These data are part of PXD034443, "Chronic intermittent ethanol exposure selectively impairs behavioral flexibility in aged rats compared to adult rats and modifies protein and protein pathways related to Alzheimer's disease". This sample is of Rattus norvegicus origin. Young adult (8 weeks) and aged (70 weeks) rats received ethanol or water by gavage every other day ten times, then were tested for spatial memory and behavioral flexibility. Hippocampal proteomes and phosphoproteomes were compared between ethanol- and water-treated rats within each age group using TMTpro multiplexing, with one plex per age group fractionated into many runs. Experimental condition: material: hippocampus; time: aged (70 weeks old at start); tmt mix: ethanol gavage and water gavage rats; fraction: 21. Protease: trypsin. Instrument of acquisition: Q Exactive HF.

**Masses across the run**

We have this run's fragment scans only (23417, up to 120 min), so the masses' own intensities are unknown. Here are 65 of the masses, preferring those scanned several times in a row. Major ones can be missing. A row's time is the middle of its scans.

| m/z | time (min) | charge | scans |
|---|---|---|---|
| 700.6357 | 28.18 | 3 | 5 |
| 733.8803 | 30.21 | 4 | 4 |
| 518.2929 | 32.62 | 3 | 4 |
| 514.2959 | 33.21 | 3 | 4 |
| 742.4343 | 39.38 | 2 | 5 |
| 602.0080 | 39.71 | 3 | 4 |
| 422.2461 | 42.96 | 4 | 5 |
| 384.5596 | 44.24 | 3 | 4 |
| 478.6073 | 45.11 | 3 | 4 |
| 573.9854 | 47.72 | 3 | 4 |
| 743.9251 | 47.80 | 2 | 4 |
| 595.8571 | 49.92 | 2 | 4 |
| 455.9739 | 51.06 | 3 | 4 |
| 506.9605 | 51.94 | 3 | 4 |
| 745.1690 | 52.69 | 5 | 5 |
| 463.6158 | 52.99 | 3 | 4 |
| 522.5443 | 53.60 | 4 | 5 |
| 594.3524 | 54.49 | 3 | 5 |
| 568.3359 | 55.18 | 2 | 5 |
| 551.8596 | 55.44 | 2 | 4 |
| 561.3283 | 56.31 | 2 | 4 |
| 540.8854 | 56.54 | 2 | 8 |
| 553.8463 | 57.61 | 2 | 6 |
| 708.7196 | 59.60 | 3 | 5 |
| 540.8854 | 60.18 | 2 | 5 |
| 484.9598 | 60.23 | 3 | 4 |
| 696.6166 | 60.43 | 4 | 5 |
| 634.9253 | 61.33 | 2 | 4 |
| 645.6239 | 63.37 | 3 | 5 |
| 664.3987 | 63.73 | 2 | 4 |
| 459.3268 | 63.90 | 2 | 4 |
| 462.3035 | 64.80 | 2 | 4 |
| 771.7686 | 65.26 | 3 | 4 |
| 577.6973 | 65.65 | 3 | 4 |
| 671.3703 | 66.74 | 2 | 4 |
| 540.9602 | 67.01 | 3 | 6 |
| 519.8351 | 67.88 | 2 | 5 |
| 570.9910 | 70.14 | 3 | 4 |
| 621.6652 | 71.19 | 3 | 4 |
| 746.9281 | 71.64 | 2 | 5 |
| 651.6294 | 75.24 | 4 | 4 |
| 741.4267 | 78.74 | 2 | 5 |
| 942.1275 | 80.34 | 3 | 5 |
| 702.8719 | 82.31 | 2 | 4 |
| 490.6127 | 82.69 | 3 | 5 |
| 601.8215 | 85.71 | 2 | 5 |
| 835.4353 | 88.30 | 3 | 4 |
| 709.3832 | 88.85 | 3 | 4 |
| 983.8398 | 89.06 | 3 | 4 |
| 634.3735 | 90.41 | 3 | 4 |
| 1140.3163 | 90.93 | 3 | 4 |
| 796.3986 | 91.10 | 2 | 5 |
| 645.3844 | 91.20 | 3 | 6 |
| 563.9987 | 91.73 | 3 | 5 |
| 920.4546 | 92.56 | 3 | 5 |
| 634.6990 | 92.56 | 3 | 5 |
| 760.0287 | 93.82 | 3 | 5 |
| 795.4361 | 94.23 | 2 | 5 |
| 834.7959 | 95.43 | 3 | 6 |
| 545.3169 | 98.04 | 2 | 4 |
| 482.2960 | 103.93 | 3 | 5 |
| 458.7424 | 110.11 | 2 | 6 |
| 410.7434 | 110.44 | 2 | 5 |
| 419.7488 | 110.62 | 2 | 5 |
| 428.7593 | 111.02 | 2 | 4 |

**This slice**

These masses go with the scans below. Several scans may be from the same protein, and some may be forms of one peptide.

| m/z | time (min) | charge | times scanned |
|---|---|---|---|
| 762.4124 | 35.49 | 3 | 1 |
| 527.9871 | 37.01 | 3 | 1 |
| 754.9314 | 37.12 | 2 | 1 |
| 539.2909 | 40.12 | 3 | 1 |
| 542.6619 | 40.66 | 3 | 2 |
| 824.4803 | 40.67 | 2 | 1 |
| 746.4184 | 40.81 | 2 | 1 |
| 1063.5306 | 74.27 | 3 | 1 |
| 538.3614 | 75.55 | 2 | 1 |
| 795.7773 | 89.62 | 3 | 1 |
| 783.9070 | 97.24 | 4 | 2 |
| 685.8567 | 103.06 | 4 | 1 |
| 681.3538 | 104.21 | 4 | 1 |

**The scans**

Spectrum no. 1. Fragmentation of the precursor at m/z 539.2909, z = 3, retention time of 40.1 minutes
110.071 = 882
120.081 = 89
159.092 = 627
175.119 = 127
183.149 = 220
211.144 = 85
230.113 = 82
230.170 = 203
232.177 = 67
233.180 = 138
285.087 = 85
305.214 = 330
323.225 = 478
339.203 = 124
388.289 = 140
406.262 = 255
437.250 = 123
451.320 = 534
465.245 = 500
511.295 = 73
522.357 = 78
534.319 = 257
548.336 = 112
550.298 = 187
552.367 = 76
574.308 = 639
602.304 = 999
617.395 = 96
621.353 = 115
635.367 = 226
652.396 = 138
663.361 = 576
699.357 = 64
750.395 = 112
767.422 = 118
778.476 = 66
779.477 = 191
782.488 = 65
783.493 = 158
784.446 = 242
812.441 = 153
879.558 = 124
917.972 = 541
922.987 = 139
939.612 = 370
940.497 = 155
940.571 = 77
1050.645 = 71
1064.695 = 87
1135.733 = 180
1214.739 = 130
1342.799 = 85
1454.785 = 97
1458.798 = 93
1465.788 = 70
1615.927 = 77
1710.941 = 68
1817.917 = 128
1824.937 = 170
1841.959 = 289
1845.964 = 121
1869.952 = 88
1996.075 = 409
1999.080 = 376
Leading candidate: [TMTpro]-TQEWDNSK[TMTpro] (prob. 99%)
From: Teneurin transmembrane protein 4 (Tenm4, A0ABK0LJN5)
Explained peaks:
110.071 = 882 <none>
120.081 = 89 <none>
159.092 = 627 <Imm-W>
175.119 = 127 <none>
183.149 = 220 <none>
211.144 = 85 <none>
230.113 = 82 <none>
230.170 = 203 <none>
232.177 = 67 <none>
233.180 = 138 <none>
285.087 = 85 <none>
305.214 = 330 <cleaved tag>
323.225 = 478 <none>
339.203 = 124 <none>
388.289 = 140 <none>
406.262 = 255 <b1>
437.250 = 123 <none>
451.320 = 534 <y1>
465.245 = 500 <none>
511.295 = 73 <none>
522.357 = 78 <none>
534.319 = 257 <b2>
548.336 = 112 <none>
550.298 = 187 <none>
552.367 = 76 <none>
574.308 = 639 <none>
602.304 = 999 <none>
617.395 = 96 <none>
621.353 = 115 <none>
635.367 = 226 <a3>
652.396 = 138 <y3>
663.361 = 576 <b3>
699.357 = 64 <none>
750.395 = 112 <y4-NH3>
767.422 = 118 <y4>
778.476 = 66 <none>
779.477 = 191 <none>
782.488 = 65 <none>
783.493 = 158 <none>
784.446 = 242 <none>
812.441 = 153 <none>
879.558 = 124 <none>
917.972 = 541 <none>
922.987 = 139 <none>
939.612 = 370 <none>
940.497 = 155 <none>
940.571 = 77 <none>
1050.645 = 71 <none>
1064.695 = 87 <none>
1135.733 = 180 <none>
1214.739 = 130 <none>
1342.799 = 85 <none>
1454.785 = 97 <none>
1458.798 = 93 <none>
1465.788 = 70 <none>
1615.927 = 77 <none>
1710.941 = 68 <none>
1817.917 = 128 <none>
1824.937 = 170 <none>
1841.959 = 289 <none>
1845.964 = 121 <none>
1869.952 = 88 <none>
1996.075 = 409 <none>
1999.080 = 376 <none>

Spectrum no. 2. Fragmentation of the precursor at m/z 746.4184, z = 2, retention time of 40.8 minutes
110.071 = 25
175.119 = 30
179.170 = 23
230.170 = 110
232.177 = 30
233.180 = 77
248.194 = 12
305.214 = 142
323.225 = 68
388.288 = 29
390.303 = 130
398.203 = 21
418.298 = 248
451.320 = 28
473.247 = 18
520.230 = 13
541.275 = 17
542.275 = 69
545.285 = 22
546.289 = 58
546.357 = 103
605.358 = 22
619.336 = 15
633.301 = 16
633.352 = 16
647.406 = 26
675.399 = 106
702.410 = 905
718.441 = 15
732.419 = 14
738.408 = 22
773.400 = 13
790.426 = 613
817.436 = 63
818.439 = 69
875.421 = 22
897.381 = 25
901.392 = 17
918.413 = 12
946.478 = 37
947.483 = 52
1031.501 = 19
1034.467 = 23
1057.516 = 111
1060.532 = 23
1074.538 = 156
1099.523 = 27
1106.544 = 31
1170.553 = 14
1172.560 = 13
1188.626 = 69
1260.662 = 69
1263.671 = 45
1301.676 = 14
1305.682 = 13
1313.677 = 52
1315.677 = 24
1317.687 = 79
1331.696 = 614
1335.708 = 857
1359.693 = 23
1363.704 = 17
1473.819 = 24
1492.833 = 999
Leading candidate: [TMTpro]-IQEDPN[Ammonia-loss]GK[TMTpro] (prob. 70%); or anything else (prob. 30%)
From: Cell adhesion molecule 3 (Cadm3, Q1WIM3), if the peptide is right
Explained peaks:
110.071 = 25 <none>
175.119 = 30 <none>
179.170 = 23 <none>
230.170 = 110 <none>
232.177 = 30 <none>
233.180 = 77 <none>
248.194 = 12 <none>
305.214 = 142 <cleaved tag>
323.225 = 68 <none>
388.288 = 29 <none>
390.303 = 130 <a1>
398.203 = 21 <none>
418.298 = 248 <b1>
451.320 = 28 <y1>
473.247 = 18 <none>
520.230 = 13 <none>
541.275 = 17 <none>
542.275 = 69 <none>
545.285 = 22 <none>
546.289 = 58 <none>
546.357 = 103 <b2>
605.358 = 22 <y3>
619.336 = 15 <none>
633.301 = 16 <none>
633.352 = 16 <none>
647.406 = 26 <a3>
675.399 = 106 <b3>
702.410 = 905 <y4>
718.441 = 15 <none>
732.419 = 14 <none>
738.408 = 22 <none>
773.400 = 13 <b4-NH3>
790.426 = 613 <b4>
817.436 = 63 <y5>
818.439 = 69 <none>
875.421 = 22 <none>
897.381 = 25 <none>
901.392 = 17 <none>
918.413 = 12 <none>
946.478 = 37 <y6>
947.483 = 52 <none>
1031.501 = 19 <none>
1034.467 = 23 <none>
1057.516 = 111 <y7-NH3>
1060.532 = 23 <none>
1074.538 = 156 <y7>
1099.523 = 27 <none>
1106.544 = 31 <none>
1170.553 = 14 <none>
1172.560 = 13 <none>
1188.626 = 69 <none>
1260.662 = 69 <none>
1263.671 = 45 <none>
1301.676 = 14 <none>
1305.682 = 13 <none>
1313.677 = 52 <none>
1315.677 = 24 <none>
1317.687 = 79 <none>
1331.696 = 614 <none>
1335.708 = 857 <none>
1359.693 = 23 <none>
1363.704 = 17 <none>
1473.819 = 24 <none>
1492.833 = 999 <none>

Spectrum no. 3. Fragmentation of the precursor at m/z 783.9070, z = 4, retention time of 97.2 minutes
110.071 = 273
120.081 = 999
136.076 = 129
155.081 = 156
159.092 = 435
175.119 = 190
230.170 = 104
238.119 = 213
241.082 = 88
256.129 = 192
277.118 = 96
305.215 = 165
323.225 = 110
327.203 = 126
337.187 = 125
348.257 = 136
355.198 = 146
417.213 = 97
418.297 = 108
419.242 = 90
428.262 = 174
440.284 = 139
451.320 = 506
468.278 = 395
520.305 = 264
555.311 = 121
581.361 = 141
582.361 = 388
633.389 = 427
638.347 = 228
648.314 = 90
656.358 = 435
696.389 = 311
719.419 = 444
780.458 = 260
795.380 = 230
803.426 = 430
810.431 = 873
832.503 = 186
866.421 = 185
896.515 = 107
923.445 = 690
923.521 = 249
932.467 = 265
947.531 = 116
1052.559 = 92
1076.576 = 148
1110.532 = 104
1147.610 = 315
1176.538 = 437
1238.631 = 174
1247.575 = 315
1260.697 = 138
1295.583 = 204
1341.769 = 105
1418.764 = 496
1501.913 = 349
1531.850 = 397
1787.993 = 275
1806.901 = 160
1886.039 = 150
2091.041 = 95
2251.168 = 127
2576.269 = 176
Leading candidate: [TMTpro]-YSTFEEDAPGTVIGTLAEDLHMK[TMTpro] (prob. 99%)
From: Protocadherin-8 (Pcdh8, D3ZE55)
Explained peaks:
110.071 = 273 <Imm-H>
120.081 = 999 <Imm-F>
136.076 = 129 <Imm-Y>
155.081 = 156 <int. PG>
159.092 = 435 <none>
175.119 = 190 <none>
230.170 = 104 <none>
238.119 = 213 <int. PGT-H2O>
241.082 = 88 <none>
256.129 = 192 <int. PGT>
277.118 = 96 <int. FE>
305.215 = 165 <cleaved tag>
323.225 = 110 <none>
327.203 = 126 <none>
337.187 = 125 <none>
348.257 = 136 <none>
355.198 = 146 <int. PGTV>
417.213 = 97 <none>
418.297 = 108 <none>
419.242 = 90 <none>
428.262 = 174 <none>
440.284 = 139 <a1>
451.320 = 506 <y1>
468.278 = 395 <b1>
520.305 = 264 <none>
555.311 = 121 <b2>
581.361 = 141 <none>
582.361 = 388 <y2>
633.389 = 427 <none>
638.347 = 228 <b3-H2O>
648.314 = 90 <none>
656.358 = 435 <b3>
696.389 = 311 <none>
719.419 = 444 <y3>
780.458 = 260 <none>
795.380 = 230 <none>
803.426 = 430 <b4>
810.431 = 873 <none>
832.503 = 186 <y4>
866.421 = 185 <none>
896.515 = 107 <none>
923.445 = 690 <none>
923.521 = 249 <none>
932.467 = 265 <b5>
947.531 = 116 <y5>
1052.559 = 92 <none>
1076.576 = 148 <y6>
1110.532 = 104 <none>
1147.610 = 315 <y7>
1176.538 = 437 <b7>
1238.631 = 174 <none>
1247.575 = 315 <b8>
1260.697 = 138 <y8>
1295.583 = 204 <none>
1341.769 = 105 <none>
1418.764 = 496 <y10>
1501.913 = 349 <none>
1531.850 = 397 <y11>
1787.993 = 275 <none>
1806.901 = 160 <none>
1886.039 = 150 <y15>
2091.041 = 95 <none>
2251.168 = 127 <none>
2576.269 = 176 <none>

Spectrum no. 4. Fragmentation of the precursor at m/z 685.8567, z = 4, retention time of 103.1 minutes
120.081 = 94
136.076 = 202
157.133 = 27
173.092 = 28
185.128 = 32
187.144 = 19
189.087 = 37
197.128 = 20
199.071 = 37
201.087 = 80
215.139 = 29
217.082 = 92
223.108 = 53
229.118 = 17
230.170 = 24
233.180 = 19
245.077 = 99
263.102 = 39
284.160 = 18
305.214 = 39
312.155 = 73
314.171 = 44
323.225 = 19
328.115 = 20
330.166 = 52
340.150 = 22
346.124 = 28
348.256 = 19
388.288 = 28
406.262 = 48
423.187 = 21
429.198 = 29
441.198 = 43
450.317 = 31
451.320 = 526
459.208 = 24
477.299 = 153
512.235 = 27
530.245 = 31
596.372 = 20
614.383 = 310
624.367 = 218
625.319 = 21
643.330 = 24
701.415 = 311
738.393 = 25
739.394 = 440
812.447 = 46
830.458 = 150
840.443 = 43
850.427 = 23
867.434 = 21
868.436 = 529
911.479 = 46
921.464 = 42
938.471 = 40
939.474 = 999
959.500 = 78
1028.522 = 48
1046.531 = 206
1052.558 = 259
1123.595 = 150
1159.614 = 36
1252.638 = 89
Leading candidate: [TMTpro]-TAFDEAIAELDTLSEESYK[TMTpro] (prob. 99%)
From: 14-3-3 protein zeta/delta (Ywhaz, P63102)
Explained peaks:
120.081 = 94 <Imm-F>
136.076 = 202 <Imm-Y>
157.133 = 27 <int. AI-CO>
173.092 = 28 <int. EA-CO>
185.128 = 32 <int. AI>
187.144 = 19 <int. TL-CO>
189.087 = 37 <int. DT-CO>
197.128 = 20 <int. TL-H2O>
199.071 = 37 <int. DT-H2O>
201.087 = 80 <int. EA>
215.139 = 29 <int. TL>
217.082 = 92 <int. DT>
223.108 = 53 <none>
229.118 = 17 <int. LD>
230.170 = 24 <none>
233.180 = 19 <none>
245.077 = 99 <int. DE>
263.102 = 39 <int. FD>
284.160 = 18 <none>
305.214 = 39 <cleaved tag>
312.155 = 73 <int. LDT-H2O>
314.171 = 44 <int. EAI>
323.225 = 19 <none>
328.115 = 20 <int. SEE-H2O>
330.166 = 52 <int. LDT>
340.150 = 22 <none>
346.124 = 28 <int. SEE>
348.256 = 19 <none>
388.288 = 28 <none>
406.262 = 48 <b1>
423.187 = 21 <none>
429.198 = 29 <int. DEAI>
441.198 = 43 <none>
450.317 = 31 <none>
451.320 = 526 <y1>
459.208 = 24 <int. ELDT>
477.299 = 153 <b2>
512.235 = 27 <none>
530.245 = 31 <none>
596.372 = 20 <a3>
614.383 = 310 <y2>
624.367 = 218 <b3>
625.319 = 21 <none>
643.330 = 24 <none>
701.415 = 311 <y3>
738.393 = 25 <none>
739.394 = 440 <b4>
812.447 = 46 <y4-H2O>
830.458 = 150 <y4>
840.443 = 43 <a5>
850.427 = 23 <b5-H2O>
867.434 = 21 <none>
868.436 = 529 <b5>
911.479 = 46 <a6>
921.464 = 42 <b6-H2O>
938.471 = 40 <none>
939.474 = 999 <b6>
959.500 = 78 <y5>
1028.522 = 48 <y6-H2O>
1046.531 = 206 <y6>
1052.558 = 259 <b7>
1123.595 = 150 <b8>
1159.614 = 36 <y7>
1252.638 = 89 <b9>

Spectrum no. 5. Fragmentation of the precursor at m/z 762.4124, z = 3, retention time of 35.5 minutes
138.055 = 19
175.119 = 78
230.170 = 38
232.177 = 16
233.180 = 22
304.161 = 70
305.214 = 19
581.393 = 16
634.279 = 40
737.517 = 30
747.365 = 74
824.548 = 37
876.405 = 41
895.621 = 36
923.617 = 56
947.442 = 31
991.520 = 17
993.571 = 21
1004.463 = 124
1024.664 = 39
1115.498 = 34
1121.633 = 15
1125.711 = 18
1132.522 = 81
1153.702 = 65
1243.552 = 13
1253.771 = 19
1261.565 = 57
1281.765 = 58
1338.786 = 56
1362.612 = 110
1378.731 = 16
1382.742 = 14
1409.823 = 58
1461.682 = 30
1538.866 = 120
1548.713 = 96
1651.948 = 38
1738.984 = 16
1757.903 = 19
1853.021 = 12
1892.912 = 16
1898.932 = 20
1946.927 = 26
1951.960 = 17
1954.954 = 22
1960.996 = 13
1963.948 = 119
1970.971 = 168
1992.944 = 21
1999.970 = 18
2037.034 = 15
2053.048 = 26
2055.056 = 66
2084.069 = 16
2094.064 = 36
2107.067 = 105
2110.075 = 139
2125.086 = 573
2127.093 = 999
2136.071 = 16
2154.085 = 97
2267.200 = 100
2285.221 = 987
Leading candidate: [TMTpro]-K[TMTpro]SVTEQGAELSNEER (prob. 99%)
From: 14-3-3 protein zeta/delta (Ywhaz, P63102)
Explained peaks:
138.055 = 19 <none>
175.119 = 78 <y1>
230.170 = 38 <none>
232.177 = 16 <none>
233.180 = 22 <none>
304.161 = 70 <y2>
305.214 = 19 <cleaved tag>
581.393 = 16 <none>
634.279 = 40 <y5>
737.517 = 30 <b1>
747.365 = 74 <y6>
824.548 = 37 <b2>
876.405 = 41 <y7>
895.621 = 36 <a3>
923.617 = 56 <b3>
947.442 = 31 <y8>
991.520 = 17 <none>
993.571 = 21 <none>
1004.463 = 124 <y9>
1024.664 = 39 <b4>
1115.498 = 34 <y10-NH3>
1121.633 = 15 <none>
1125.711 = 18 <a5>
1132.522 = 81 <y10>
1153.702 = 65 <b5>
1243.552 = 13 <y11-H2O>
1253.771 = 19 <a6>
1261.565 = 57 <y11>
1281.765 = 58 <b6>
1338.786 = 56 <b7>
1362.612 = 110 <y12>
1378.731 = 16 <none>
1382.742 = 14 <none>
1409.823 = 58 <b8>
1461.682 = 30 <y13>
1538.866 = 120 <b9>
1548.713 = 96 <y14>
1651.948 = 38 <b10>
1738.984 = 16 <b11>
1757.903 = 19 <none>
1853.021 = 12 <b12>
1892.912 = 16 <none>
1898.932 = 20 <none>
1946.927 = 26 <none>
1951.960 = 17 <none>
1954.954 = 22 <none>
1960.996 = 13 <none>
1963.948 = 119 <none>
1970.971 = 168 <none>
1992.944 = 21 <none>
1999.970 = 18 <none>
2037.034 = 15 <none>
2053.048 = 26 <none>
2055.056 = 66 <none>
2084.069 = 16 <none>
2094.064 = 36 <none>
2107.067 = 105 <none>
2110.075 = 139 <none>
2125.086 = 573 <none>
2127.093 = 999 <none>
2136.071 = 16 <none>
2154.085 = 97 <none>
2267.200 = 100 <none>
2285.221 = 987 <precursor>

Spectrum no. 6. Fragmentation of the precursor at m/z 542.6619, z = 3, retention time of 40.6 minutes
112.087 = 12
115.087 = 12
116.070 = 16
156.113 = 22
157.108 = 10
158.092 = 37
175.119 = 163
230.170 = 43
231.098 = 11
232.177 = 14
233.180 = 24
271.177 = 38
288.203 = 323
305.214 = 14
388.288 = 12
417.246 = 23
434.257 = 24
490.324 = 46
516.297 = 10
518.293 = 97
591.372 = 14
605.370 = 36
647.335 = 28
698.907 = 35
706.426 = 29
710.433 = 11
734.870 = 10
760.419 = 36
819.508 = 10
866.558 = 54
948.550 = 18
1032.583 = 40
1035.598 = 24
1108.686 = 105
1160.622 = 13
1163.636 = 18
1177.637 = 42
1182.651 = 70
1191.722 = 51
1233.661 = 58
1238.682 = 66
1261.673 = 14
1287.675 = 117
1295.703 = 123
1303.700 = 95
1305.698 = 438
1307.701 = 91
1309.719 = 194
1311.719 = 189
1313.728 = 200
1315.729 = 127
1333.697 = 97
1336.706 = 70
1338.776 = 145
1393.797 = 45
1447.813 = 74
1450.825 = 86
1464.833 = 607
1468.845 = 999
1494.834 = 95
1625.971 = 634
Leading candidate: [TMTpro]-EK[TMTpro]IETELR (prob. 99%)
From: 14-3-3 protein zeta/delta (Ywhaz, P63102)
Explained peaks:
112.087 = 12 <Imm-R-NH3>
115.087 = 12 <none>
116.070 = 16 <none>
156.113 = 22 <none>
157.108 = 10 <y1-H2O>
158.092 = 37 <y1-NH3>
175.119 = 163 <y1>
230.170 = 43 <none>
231.098 = 11 <none>
232.177 = 14 <none>
233.180 = 24 <none>
271.177 = 38 <y2-NH3>
288.203 = 323 <y2>
305.214 = 14 <cleaved tag>
388.288 = 12 <none>
417.246 = 23 <y3>
434.257 = 24 <b1>
490.324 = 46 <b3++>
516.297 = 10 <none>
518.293 = 97 <y4>
591.372 = 14 <none>
605.370 = 36 <b5++>
647.335 = 28 <y5>
698.907 = 35 <none>
706.426 = 29 <none>
710.433 = 11 <none>
734.870 = 10 <none>
760.419 = 36 <y6>
819.508 = 10 <none>
866.558 = 54 <b2>
948.550 = 18 <none>
1032.583 = 40 <none>
1035.598 = 24 <none>
1108.686 = 105 <b4>
1160.622 = 13 <none>
1163.636 = 18 <none>
1177.637 = 42 <none>
1182.651 = 70 <none>
1191.722 = 51 <b5-H2O>
1233.661 = 58 <none>
1238.682 = 66 <none>
1261.673 = 14 <none>
1287.675 = 117 <none>
1295.703 = 123 <none>
1303.700 = 95 <none>
1305.698 = 438 <none>
1307.701 = 91 <none>
1309.719 = 194 <none>
1311.719 = 189 <none>
1313.728 = 200 <none>
1315.729 = 127 <none>
1333.697 = 97 <none>
1336.706 = 70 <none>
1338.776 = 145 <b6>
1393.797 = 45 <none>
1447.813 = 74 <none>
1450.825 = 86 <none>
1464.833 = 607 <none>
1468.845 = 999 <none>
1494.834 = 95 <none>
1625.971 = 634 <precursor>

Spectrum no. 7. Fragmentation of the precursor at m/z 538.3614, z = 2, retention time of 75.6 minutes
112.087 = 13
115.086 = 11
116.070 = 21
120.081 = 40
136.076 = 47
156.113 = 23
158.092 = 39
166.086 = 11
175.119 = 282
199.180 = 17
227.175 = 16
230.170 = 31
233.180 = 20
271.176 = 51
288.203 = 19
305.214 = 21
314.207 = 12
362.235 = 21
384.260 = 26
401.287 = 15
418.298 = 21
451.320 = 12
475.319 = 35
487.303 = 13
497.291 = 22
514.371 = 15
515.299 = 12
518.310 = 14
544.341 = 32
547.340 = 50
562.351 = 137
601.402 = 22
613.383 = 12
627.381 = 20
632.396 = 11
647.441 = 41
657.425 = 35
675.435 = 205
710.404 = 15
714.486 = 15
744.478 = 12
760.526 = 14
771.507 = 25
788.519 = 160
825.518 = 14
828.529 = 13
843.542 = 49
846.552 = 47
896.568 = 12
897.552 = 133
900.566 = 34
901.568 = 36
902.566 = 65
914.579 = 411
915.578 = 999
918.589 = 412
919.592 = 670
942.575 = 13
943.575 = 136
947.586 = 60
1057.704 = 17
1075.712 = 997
Leading candidate: [TMTpro]-GISIILR (prob. 65%); or [TMTpro]-GLSILLR (prob. 25%); or [TMTpro]-GLSLLLR (prob. 5%)
From: Teneurin transmembrane protein 4 (Tenm4, A0ABK0LJN5) (or a close relative)
Explained peaks, assuming the first:
112.087 = 13 <Imm-R-NH3>
115.086 = 11 <none>
116.070 = 21 <none>
120.081 = 40 <none>
136.076 = 47 <none>
156.113 = 23 <none>
158.092 = 39 <y1-NH3>
166.086 = 11 <none>
175.119 = 282 <y1>
199.180 = 17 <none>
227.175 = 16 <none>
230.170 = 31 <none>
233.180 = 20 <none>
271.176 = 51 <y2-NH3>
288.203 = 19 <y2>
305.214 = 21 <cleaved tag>
314.207 = 12 <none>
362.235 = 21 <b1>
384.260 = 26 <y3-NH3>
401.287 = 15 <y3>
418.298 = 21 <none>
451.320 = 12 <none>
475.319 = 35 <b2>
487.303 = 13 <none>
497.291 = 22 <none>
514.371 = 15 <y4>
515.299 = 12 <none>
518.310 = 14 <none>
544.341 = 32 <b3-H2O>
547.340 = 50 <none>
562.351 = 137 <b3>
601.402 = 22 <y5>
613.383 = 12 <none>
627.381 = 20 <none>
632.396 = 11 <none>
647.441 = 41 <a4>
657.425 = 35 <b4-H2O>
675.435 = 205 <b4>
710.404 = 15 <none>
714.486 = 15 <y6>
744.478 = 12 <none>
760.526 = 14 <a5>
771.507 = 25 <none>
788.519 = 160 <b5>
825.518 = 14 <none>
828.529 = 13 <none>
843.542 = 49 <none>
846.552 = 47 <none>
896.568 = 12 <none>
897.552 = 133 <none>
900.566 = 34 <none>
901.568 = 36 <none>
902.566 = 65 <none>
914.579 = 411 <none>
915.578 = 999 <none>
918.589 = 412 <none>
919.592 = 670 <none>
942.575 = 13 <none>
943.575 = 136 <none>
947.586 = 60 <none>
1057.704 = 17 <none>
1075.712 = 997 <precursor>

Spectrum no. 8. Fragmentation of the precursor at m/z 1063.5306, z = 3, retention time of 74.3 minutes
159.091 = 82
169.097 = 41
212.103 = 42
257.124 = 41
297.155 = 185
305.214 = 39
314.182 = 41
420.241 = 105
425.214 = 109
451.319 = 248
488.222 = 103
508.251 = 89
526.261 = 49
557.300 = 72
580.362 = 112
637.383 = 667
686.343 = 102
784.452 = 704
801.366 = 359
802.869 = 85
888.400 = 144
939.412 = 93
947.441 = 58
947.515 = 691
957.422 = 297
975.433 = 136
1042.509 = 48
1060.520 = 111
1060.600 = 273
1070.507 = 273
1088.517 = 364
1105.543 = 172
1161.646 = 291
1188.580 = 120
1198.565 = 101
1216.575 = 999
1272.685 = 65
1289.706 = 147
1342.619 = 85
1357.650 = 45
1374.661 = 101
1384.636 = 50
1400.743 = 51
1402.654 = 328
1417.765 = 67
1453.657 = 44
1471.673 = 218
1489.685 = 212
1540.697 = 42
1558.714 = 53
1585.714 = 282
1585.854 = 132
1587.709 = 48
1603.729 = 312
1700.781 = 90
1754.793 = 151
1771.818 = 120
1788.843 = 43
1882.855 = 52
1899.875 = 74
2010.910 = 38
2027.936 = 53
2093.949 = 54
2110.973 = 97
Leading candidate: [TMTpro]-DHEDSSLQWSNPAQQTLYFGEK[TMTpro] (prob. 99%)
From: Cell adhesion molecule 3 (Cadm3, Q1WIM3)
Explained peaks:
159.091 = 82 <Imm-W>
169.097 = 41 <int. PA>
212.103 = 42 <int. NP>
257.124 = 41 <int. QQ>
297.155 = 185 <int. PAQ>
305.214 = 39 <cleaved tag>
314.182 = 41 <none>
420.241 = 105 <b1>
425.214 = 109 <int. PAQQ>
451.319 = 248 <y1>
488.222 = 103 <b6++>
508.251 = 89 <none>
526.261 = 49 <int. PAQQT>
557.300 = 72 <b2>
580.362 = 112 <y2>
637.383 = 667 <y3>
686.343 = 102 <b3>
784.452 = 704 <y4>
801.366 = 359 <b4>
802.869 = 85 <none>
888.400 = 144 <b5>
939.412 = 93 <none>
947.441 = 58 <a6>
947.515 = 691 <y5>
957.422 = 297 <b6-H2O>
975.433 = 136 <b6>
1042.509 = 48 <none>
1060.520 = 111 <a7>
1060.600 = 273 <y6>
1070.507 = 273 <b7-H2O>
1088.517 = 364 <b7>
1105.543 = 172 <none>
1161.646 = 291 <y7>
1188.580 = 120 <a8>
1198.565 = 101 <b8-H2O>
1216.575 = 999 <b8>
1272.685 = 65 <y8-NH3>
1289.706 = 147 <y8>
1342.619 = 85 <none>
1357.650 = 45 <none>
1374.661 = 101 <a9>
1384.636 = 50 <b9-H2O>
1400.743 = 51 <y9-NH3>
1402.654 = 328 <b9>
1417.765 = 67 <y9>
1453.657 = 44 <none>
1471.673 = 218 <b10-H2O>
1489.685 = 212 <b10>
1540.697 = 42 <none>
1558.714 = 53 <none>
1585.714 = 282 <b11-H2O>
1585.854 = 132 <y11>
1587.709 = 48 <none>
1603.729 = 312 <b11>
1700.781 = 90 <b12>
1754.793 = 151 <b13-NH3>
1771.818 = 120 <b13>
1788.843 = 43 <none>
1882.855 = 52 <b14-NH3>
1899.875 = 74 <b14>
2010.910 = 38 <b15-NH3>
2027.936 = 53 <b15>
2093.949 = 54 <none>
2110.973 = 97 <b16-H2O>

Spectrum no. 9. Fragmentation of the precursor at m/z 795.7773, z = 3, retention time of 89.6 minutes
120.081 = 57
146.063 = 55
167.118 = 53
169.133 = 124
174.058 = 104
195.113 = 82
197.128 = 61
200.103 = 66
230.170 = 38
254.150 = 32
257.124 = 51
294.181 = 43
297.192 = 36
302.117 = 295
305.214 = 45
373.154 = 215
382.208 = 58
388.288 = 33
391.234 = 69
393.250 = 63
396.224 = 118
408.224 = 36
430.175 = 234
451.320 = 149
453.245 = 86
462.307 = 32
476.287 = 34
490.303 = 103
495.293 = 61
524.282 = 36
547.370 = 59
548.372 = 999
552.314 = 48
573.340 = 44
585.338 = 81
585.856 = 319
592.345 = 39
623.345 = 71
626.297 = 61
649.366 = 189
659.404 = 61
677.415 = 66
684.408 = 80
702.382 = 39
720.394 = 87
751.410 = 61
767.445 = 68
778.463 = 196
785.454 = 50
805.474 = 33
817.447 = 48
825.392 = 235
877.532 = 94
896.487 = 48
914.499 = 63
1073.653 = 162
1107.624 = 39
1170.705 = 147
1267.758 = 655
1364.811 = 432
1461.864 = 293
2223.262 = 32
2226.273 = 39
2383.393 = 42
Leading candidate: [Acetyl]-MQAGPVQAVPPPPPVVTEPK[TMTpro] (prob. 99%)
From: Splicing factor 3A subunit 1 (Sf3a1, D3ZQM0)
Explained peaks:
120.081 = 57 <none>
146.063 = 55 <a1>
167.118 = 53 <int. PP-CO>
169.133 = 124 <int. PV-CO>
174.058 = 104 <b1>
195.113 = 82 <int. PP>
197.128 = 61 <int. PV>
200.103 = 66 <int. QA>
230.170 = 38 <none>
254.150 = 32 <int. GPV>
257.124 = 51 <int. QAG>
294.181 = 43 <int. VPP>
297.192 = 36 <none>
302.117 = 295 <b2>
305.214 = 45 <cleaved tag>
373.154 = 215 <b3>
382.208 = 58 <int. GPVQ>
388.288 = 33 <none>
391.234 = 69 <int. VPPP>
393.250 = 63 <int. PPVV>
396.224 = 118 <int. PVQA>
408.224 = 36 <none>
430.175 = 234 <b4>
451.320 = 149 <y1>
453.245 = 86 <none>
462.307 = 32 <none>
476.287 = 34 <none>
490.303 = 103 <int. PPPVV>
495.293 = 61 <int. PVQAV>
524.282 = 36 <none>
547.370 = 59 <none>
548.372 = 999 <y2>
552.314 = 48 <none>
573.340 = 44 <none>
585.338 = 81 <int. PPPPPV>
585.856 = 319 <y8++>
592.345 = 39 <int. PVQAVP>
623.345 = 71 <none>
626.297 = 61 <b6>
649.366 = 189 <none>
659.404 = 61 <y3-H2O>
677.415 = 66 <y3>
684.408 = 80 <none>
702.382 = 39 <none>
720.394 = 87 <none>
751.410 = 61 <none>
767.445 = 68 <none>
778.463 = 196 <y4>
785.454 = 50 <none>
805.474 = 33 <none>
817.447 = 48 <none>
825.392 = 235 <b8>
877.532 = 94 <y5>
896.487 = 48 <none>
914.499 = 63 <none>
1073.653 = 162 <y7>
1107.624 = 39 <none>
1170.705 = 147 <y8>
1267.758 = 655 <y9>
1364.811 = 432 <y10>
1461.864 = 293 <y11>
2223.262 = 32 <none>
2226.273 = 39 <none>
2383.393 = 42 <none>

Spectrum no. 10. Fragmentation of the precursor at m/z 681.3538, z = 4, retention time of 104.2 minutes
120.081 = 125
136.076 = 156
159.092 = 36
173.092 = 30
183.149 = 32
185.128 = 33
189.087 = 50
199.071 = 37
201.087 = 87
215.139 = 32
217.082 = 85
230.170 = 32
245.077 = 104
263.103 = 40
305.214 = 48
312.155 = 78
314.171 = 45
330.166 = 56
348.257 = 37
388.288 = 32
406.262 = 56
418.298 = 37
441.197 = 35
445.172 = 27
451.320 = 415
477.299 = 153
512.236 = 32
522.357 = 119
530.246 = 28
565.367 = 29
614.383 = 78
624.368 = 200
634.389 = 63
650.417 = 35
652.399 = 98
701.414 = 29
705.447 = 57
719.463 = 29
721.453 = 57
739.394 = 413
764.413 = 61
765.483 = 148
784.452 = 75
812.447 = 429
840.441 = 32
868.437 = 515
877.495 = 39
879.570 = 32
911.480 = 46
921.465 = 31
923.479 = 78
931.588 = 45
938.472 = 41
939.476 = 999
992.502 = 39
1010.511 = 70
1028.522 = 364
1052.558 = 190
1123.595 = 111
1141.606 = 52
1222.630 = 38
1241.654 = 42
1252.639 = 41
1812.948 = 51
Relative to scan 4, this peptide measures about 18.01 Da lighter. Recurring here: scan 4's b5, b6, b7, b8, b9, y1, y2 and y3. Shifted by that mass: scan 4's y4 to 812.447, y6 to 1028.522, y7 to 1141.606.
Leading candidate: [TMTpro]-TAFDEAIAELDTLSEE[Dehydrated]SYK[TMTpro] (prob. 75%); or [TMTpro]-TAFDEAIAELDTLSE[Dehydrated]ESYK[TMTpro] (prob. 10%); or anything else (prob. 15%)
From: 14-3-3 protein zeta/delta (Ywhaz, P63102)
Explained peaks, assuming the first:
120.081 = 125 <Imm-F>
136.076 = 156 <Imm-Y>
159.092 = 36 <none>
173.092 = 30 <int. EA-CO>
183.149 = 32 <none>
185.128 = 33 <int. AI>
189.087 = 50 <int. DT-CO>
199.071 = 37 <int. E[Dehydrated]S>
201.087 = 87 <int. EA>
215.139 = 32 <int. TL>
217.082 = 85 <int. DT>
230.170 = 32 <none>
245.077 = 104 <int. DE>
263.103 = 40 <int. FD>
305.214 = 48 <cleaved tag>
312.155 = 78 <int. LDT-H2O>
314.171 = 45 <int. EAI>
330.166 = 56 <int. LDT>
348.257 = 37 <none>
388.288 = 32 <none>
406.262 = 56 <b1>
418.298 = 37 <none>
441.197 = 35 <int. LSEE[Dehydrated]>
445.172 = 27 <none>
451.320 = 415 <y1>
477.299 = 153 <b2>
512.236 = 32 <none>
522.357 = 119 <none>
530.246 = 28 <none>
565.367 = 29 <none>
614.383 = 78 <y2>
624.368 = 200 <b3>
634.389 = 63 <none>
650.417 = 35 <none>
652.399 = 98 <none>
701.414 = 29 <y3>
705.447 = 57 <none>
719.463 = 29 <none>
721.453 = 57 <none>
739.394 = 413 <b4>
764.413 = 61 <none>
765.483 = 148 <none>
784.452 = 75 <none>
812.447 = 429 <y4>
840.441 = 32 <a5>
868.437 = 515 <b5>
877.495 = 39 <none>
879.570 = 32 <none>
911.480 = 46 <a6>
921.465 = 31 <b6-H2O>
923.479 = 78 <y5-H2O>
931.588 = 45 <none>
938.472 = 41 <none>
939.476 = 999 <b6>
992.502 = 39 <y15++>
1010.511 = 70 <y6-H2O>
1028.522 = 364 <y6>
1052.558 = 190 <b7>
1123.595 = 111 <b8>
1141.606 = 52 <y7>
1222.630 = 38 <none>
1241.654 = 42 <none>
1252.639 = 41 <b9>
1812.948 = 51 <none>

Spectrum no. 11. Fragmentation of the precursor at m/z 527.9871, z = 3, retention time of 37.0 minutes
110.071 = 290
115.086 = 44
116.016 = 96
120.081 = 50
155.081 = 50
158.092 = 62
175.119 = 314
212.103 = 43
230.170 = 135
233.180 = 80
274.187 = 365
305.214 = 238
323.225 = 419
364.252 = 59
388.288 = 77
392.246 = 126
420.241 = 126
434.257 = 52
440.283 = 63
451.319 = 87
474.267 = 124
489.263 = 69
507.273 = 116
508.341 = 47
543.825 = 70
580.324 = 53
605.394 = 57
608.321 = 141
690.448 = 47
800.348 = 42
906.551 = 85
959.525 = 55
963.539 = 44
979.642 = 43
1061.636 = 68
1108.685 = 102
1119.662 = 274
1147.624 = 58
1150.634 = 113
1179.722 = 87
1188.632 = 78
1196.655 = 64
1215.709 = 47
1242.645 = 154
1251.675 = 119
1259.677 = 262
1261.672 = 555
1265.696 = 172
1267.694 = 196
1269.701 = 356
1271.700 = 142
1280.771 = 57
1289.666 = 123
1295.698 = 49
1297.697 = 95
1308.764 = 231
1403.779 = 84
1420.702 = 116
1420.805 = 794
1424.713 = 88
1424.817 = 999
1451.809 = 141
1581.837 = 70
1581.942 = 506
Leading candidate: [TMTpro]-EK[TMTpro]LEAEVR (prob. 90%)
From: Prosaposin receptor GPR37 (Gpr37, Q9QYC6)
Explained peaks:
110.071 = 290 <none>
115.086 = 44 <none>
116.016 = 96 <none>
120.081 = 50 <none>
155.081 = 50 <none>
158.092 = 62 <y1-NH3>
175.119 = 314 <y1>
212.103 = 43 <none>
230.170 = 135 <none>
233.180 = 80 <none>
274.187 = 365 <y2>
305.214 = 238 <cleaved tag>
323.225 = 419 <none>
364.252 = 59 <none>
388.288 = 77 <none>
392.246 = 126 <none>
420.241 = 126 <none>
434.257 = 52 <b1>
440.283 = 63 <none>
451.319 = 87 <none>
474.267 = 124 <y4>
489.263 = 69 <none>
507.273 = 116 <none>
508.341 = 47 <none>
543.825 = 70 <none>
580.324 = 53 <none>
605.394 = 57 <none>
608.321 = 141 <none>
690.448 = 47 <none>
800.348 = 42 <none>
906.551 = 85 <none>
959.525 = 55 <none>
963.539 = 44 <none>
979.642 = 43 <b3>
1061.636 = 68 <none>
1108.685 = 102 <b4>
1119.662 = 274 <none>
1147.624 = 58 <none>
1150.634 = 113 <none>
1179.722 = 87 <b5>
1188.632 = 78 <none>
1196.655 = 64 <none>
1215.709 = 47 <none>
1242.645 = 154 <none>
1251.675 = 119 <none>
1259.677 = 262 <none>
1261.672 = 555 <none>
1265.696 = 172 <none>
1267.694 = 196 <none>
1269.701 = 356 <none>
1271.700 = 142 <none>
1280.771 = 57 <a6>
1289.666 = 123 <none>
1295.698 = 49 <none>
1297.697 = 95 <none>
1308.764 = 231 <b6>
1403.779 = 84 <none>
1420.702 = 116 <none>
1420.805 = 794 <none>
1424.713 = 88 <none>
1424.817 = 999 <none>
1451.809 = 141 <none>
1581.837 = 70 <none>
1581.942 = 506 <precursor>

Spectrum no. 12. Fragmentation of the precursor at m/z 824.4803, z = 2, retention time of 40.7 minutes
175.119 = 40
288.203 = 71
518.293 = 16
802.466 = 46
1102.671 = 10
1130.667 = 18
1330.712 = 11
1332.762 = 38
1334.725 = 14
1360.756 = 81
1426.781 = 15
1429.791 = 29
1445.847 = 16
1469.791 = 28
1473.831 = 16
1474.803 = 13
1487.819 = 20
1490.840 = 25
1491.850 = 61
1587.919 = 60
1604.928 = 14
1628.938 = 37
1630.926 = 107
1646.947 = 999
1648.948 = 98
Leading candidate: [TMTpro]-EK[TMTpro]IETELR plus a sodium ion in place of a proton (+21.982 Da), site not determined (prob. 40%); or anything else (prob. 60%)
From: 14-3-3 protein zeta/delta (Ywhaz, P63102), if the peptide is right
Explained peaks:
175.119 = 40 <y1>
288.203 = 71 <y2>
518.293 = 16 <y4>
802.466 = 46 <none>
1102.671 = 10 <a4>
1130.667 = 18 <b4>
1330.712 = 11 <none>
1332.762 = 38 <a6>
1334.725 = 14 <none>
1360.756 = 81 <b6>
1426.781 = 15 <none>
1429.791 = 29 <none>
1445.847 = 16 <a7>
1469.791 = 28 <none>
1473.831 = 16 <b7>
1474.803 = 13 <none>
1487.819 = 20 <none>
1490.840 = 25 <none>
1491.850 = 61 <none>
1587.919 = 60 <none>
1604.928 = 14 <none>
1628.938 = 37 <none>
1630.926 = 107 <none>
1646.947 = 999 <none>
1648.948 = 98 <none>

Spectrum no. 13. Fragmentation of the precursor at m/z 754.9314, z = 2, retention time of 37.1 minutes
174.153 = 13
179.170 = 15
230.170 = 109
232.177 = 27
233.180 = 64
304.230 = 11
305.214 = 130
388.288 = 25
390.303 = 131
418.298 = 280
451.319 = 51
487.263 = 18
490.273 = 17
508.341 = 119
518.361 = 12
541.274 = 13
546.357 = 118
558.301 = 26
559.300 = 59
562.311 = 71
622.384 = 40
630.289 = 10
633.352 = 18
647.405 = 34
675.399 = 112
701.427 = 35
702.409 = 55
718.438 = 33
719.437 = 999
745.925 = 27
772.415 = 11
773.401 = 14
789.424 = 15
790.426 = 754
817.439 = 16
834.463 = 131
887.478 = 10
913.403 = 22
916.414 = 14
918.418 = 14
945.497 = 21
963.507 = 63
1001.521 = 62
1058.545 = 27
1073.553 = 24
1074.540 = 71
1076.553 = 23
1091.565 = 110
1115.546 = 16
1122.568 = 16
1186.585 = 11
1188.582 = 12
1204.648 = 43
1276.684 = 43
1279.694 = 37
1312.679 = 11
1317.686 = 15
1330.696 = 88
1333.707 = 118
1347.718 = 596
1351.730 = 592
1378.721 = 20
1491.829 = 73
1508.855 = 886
Leading candidate: [TMTpro]-IQEDPNGK[TMTpro] (prob. 99%)
From: Cell adhesion molecule 3 (Cadm3, Q1WIM3)
Explained peaks:
174.153 = 13 <none>
179.170 = 15 <none>
230.170 = 109 <none>
232.177 = 27 <none>
233.180 = 64 <none>
304.230 = 11 <none>
305.214 = 130 <cleaved tag>
388.288 = 25 <none>
390.303 = 131 <a1>
418.298 = 280 <b1>
451.319 = 51 <y1>
487.263 = 18 <none>
490.273 = 17 <none>
508.341 = 119 <y2>
518.361 = 12 <a2>
541.274 = 13 <none>
546.357 = 118 <b2>
558.301 = 26 <none>
559.300 = 59 <none>
562.311 = 71 <none>
622.384 = 40 <y3>
630.289 = 10 <none>
633.352 = 18 <none>
647.405 = 34 <a3>
675.399 = 112 <b3>
701.427 = 35 <y4-H2O>
702.409 = 55 <y4-NH3>
718.438 = 33 <none>
719.437 = 999 <y4>
745.925 = 27 <precursor-H2O++>
772.415 = 11 <b4-H2O>
773.401 = 14 <b4-NH3>
789.424 = 15 <none>
790.426 = 754 <b4>
817.439 = 16 <y5-NH3>
834.463 = 131 <y5>
887.478 = 10 <b5>
913.403 = 22 <none>
916.414 = 14 <none>
918.418 = 14 <none>
945.497 = 21 <y6-H2O>
963.507 = 63 <y6>
1001.521 = 62 <b6>
1058.545 = 27 <b7>
1073.553 = 24 <y7-H2O>
1074.540 = 71 <y7-NH3>
1076.553 = 23 <none>
1091.565 = 110 <y7>
1115.546 = 16 <none>
1122.568 = 16 <none>
1186.585 = 11 <none>
1188.582 = 12 <none>
1204.648 = 43 <none>
1276.684 = 43 <none>
1279.694 = 37 <none>
1312.679 = 11 <none>
1317.686 = 15 <none>
1330.696 = 88 <none>
1333.707 = 118 <none>
1347.718 = 596 <none>
1351.730 = 592 <none>
1378.721 = 20 <none>
1491.829 = 73 <none>
1508.855 = 886 <precursor>

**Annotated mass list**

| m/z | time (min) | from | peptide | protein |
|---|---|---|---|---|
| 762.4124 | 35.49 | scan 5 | [TMTpro]-K[TMTpro]SVTEQGAELSNEER | Ywhaz |
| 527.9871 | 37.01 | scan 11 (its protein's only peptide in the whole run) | [TMTpro]-EK[TMTpro]LEAEVR | Gpr37 (rests on one peptide) |
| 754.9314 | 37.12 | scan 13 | [TMTpro]-IQEDPNGK[TMTpro] | Cadm3 |
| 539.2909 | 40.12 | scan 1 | [TMTpro]-TQEWDNSK[TMTpro] | Tenm4 |
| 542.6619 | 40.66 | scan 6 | [TMTpro]-EK[TMTpro]IETELR | Ywhaz |
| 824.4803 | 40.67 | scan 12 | [TMTpro]-EK[TMTpro]IETELR and a sodium ion in place of a proton (+21.982 Da), position not fixed by the fragments (only a guess) | Ywhaz, if the peptide is right |
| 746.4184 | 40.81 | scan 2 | [TMTpro]-IQEDPN[Ammonia-loss]GK[TMTpro] (uncertain) | Cadm3, if the peptide is right |
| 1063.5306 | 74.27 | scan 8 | [TMTpro]-DHEDSSLQWSNPAQQTLYFGEK[TMTpro] | Cadm3 |
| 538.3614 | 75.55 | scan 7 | [TMTpro]-GISIILR (I or L uncertain) | Tenm4 (or a close relative) |
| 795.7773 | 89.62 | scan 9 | [Acetyl]-MQAGPVQAVPPPPPVVTEPK[TMTpro] | Sf3a1 |
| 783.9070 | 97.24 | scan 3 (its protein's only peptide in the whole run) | [TMTpro]-YSTFEEDAPGTVIGTLAEDLHMK[TMTpro] | Pcdh8 (rests on one peptide) |
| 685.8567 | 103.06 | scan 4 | [TMTpro]-TAFDEAIAELDTLSEESYK[TMTpro] | Ywhaz |
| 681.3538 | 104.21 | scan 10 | [TMTpro]-TAFDEAIAELDTLSEE[Dehydrated]SYK[TMTpro] (site uncertain) | Ywhaz |

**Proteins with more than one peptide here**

- Scans 1 and 7: 2 peptides of Teneurin transmembrane protein 4 (Tenm4, A0ABK0LJN5). These scans cover residues 1062-1068 and 2605-2612 of its 2864 residues. 1 of the peptides could also come from a close relative.
- Scans 4, 5, 6 and 10: 3 peptides of 14-3-3 protein zeta/delta (Ywhaz, P63102). These scans cover residues 27-41, 84-91 and 194-212 of its 245 residues. Scan 12 may belong here too.
- Scans 8 and 13: 2 peptides of Cell adhesion molecule 3 (Cadm3, Q1WIM3). These scans cover residues 52-73 and 177-184 of its 396 residues. Scan 2 may belong here too.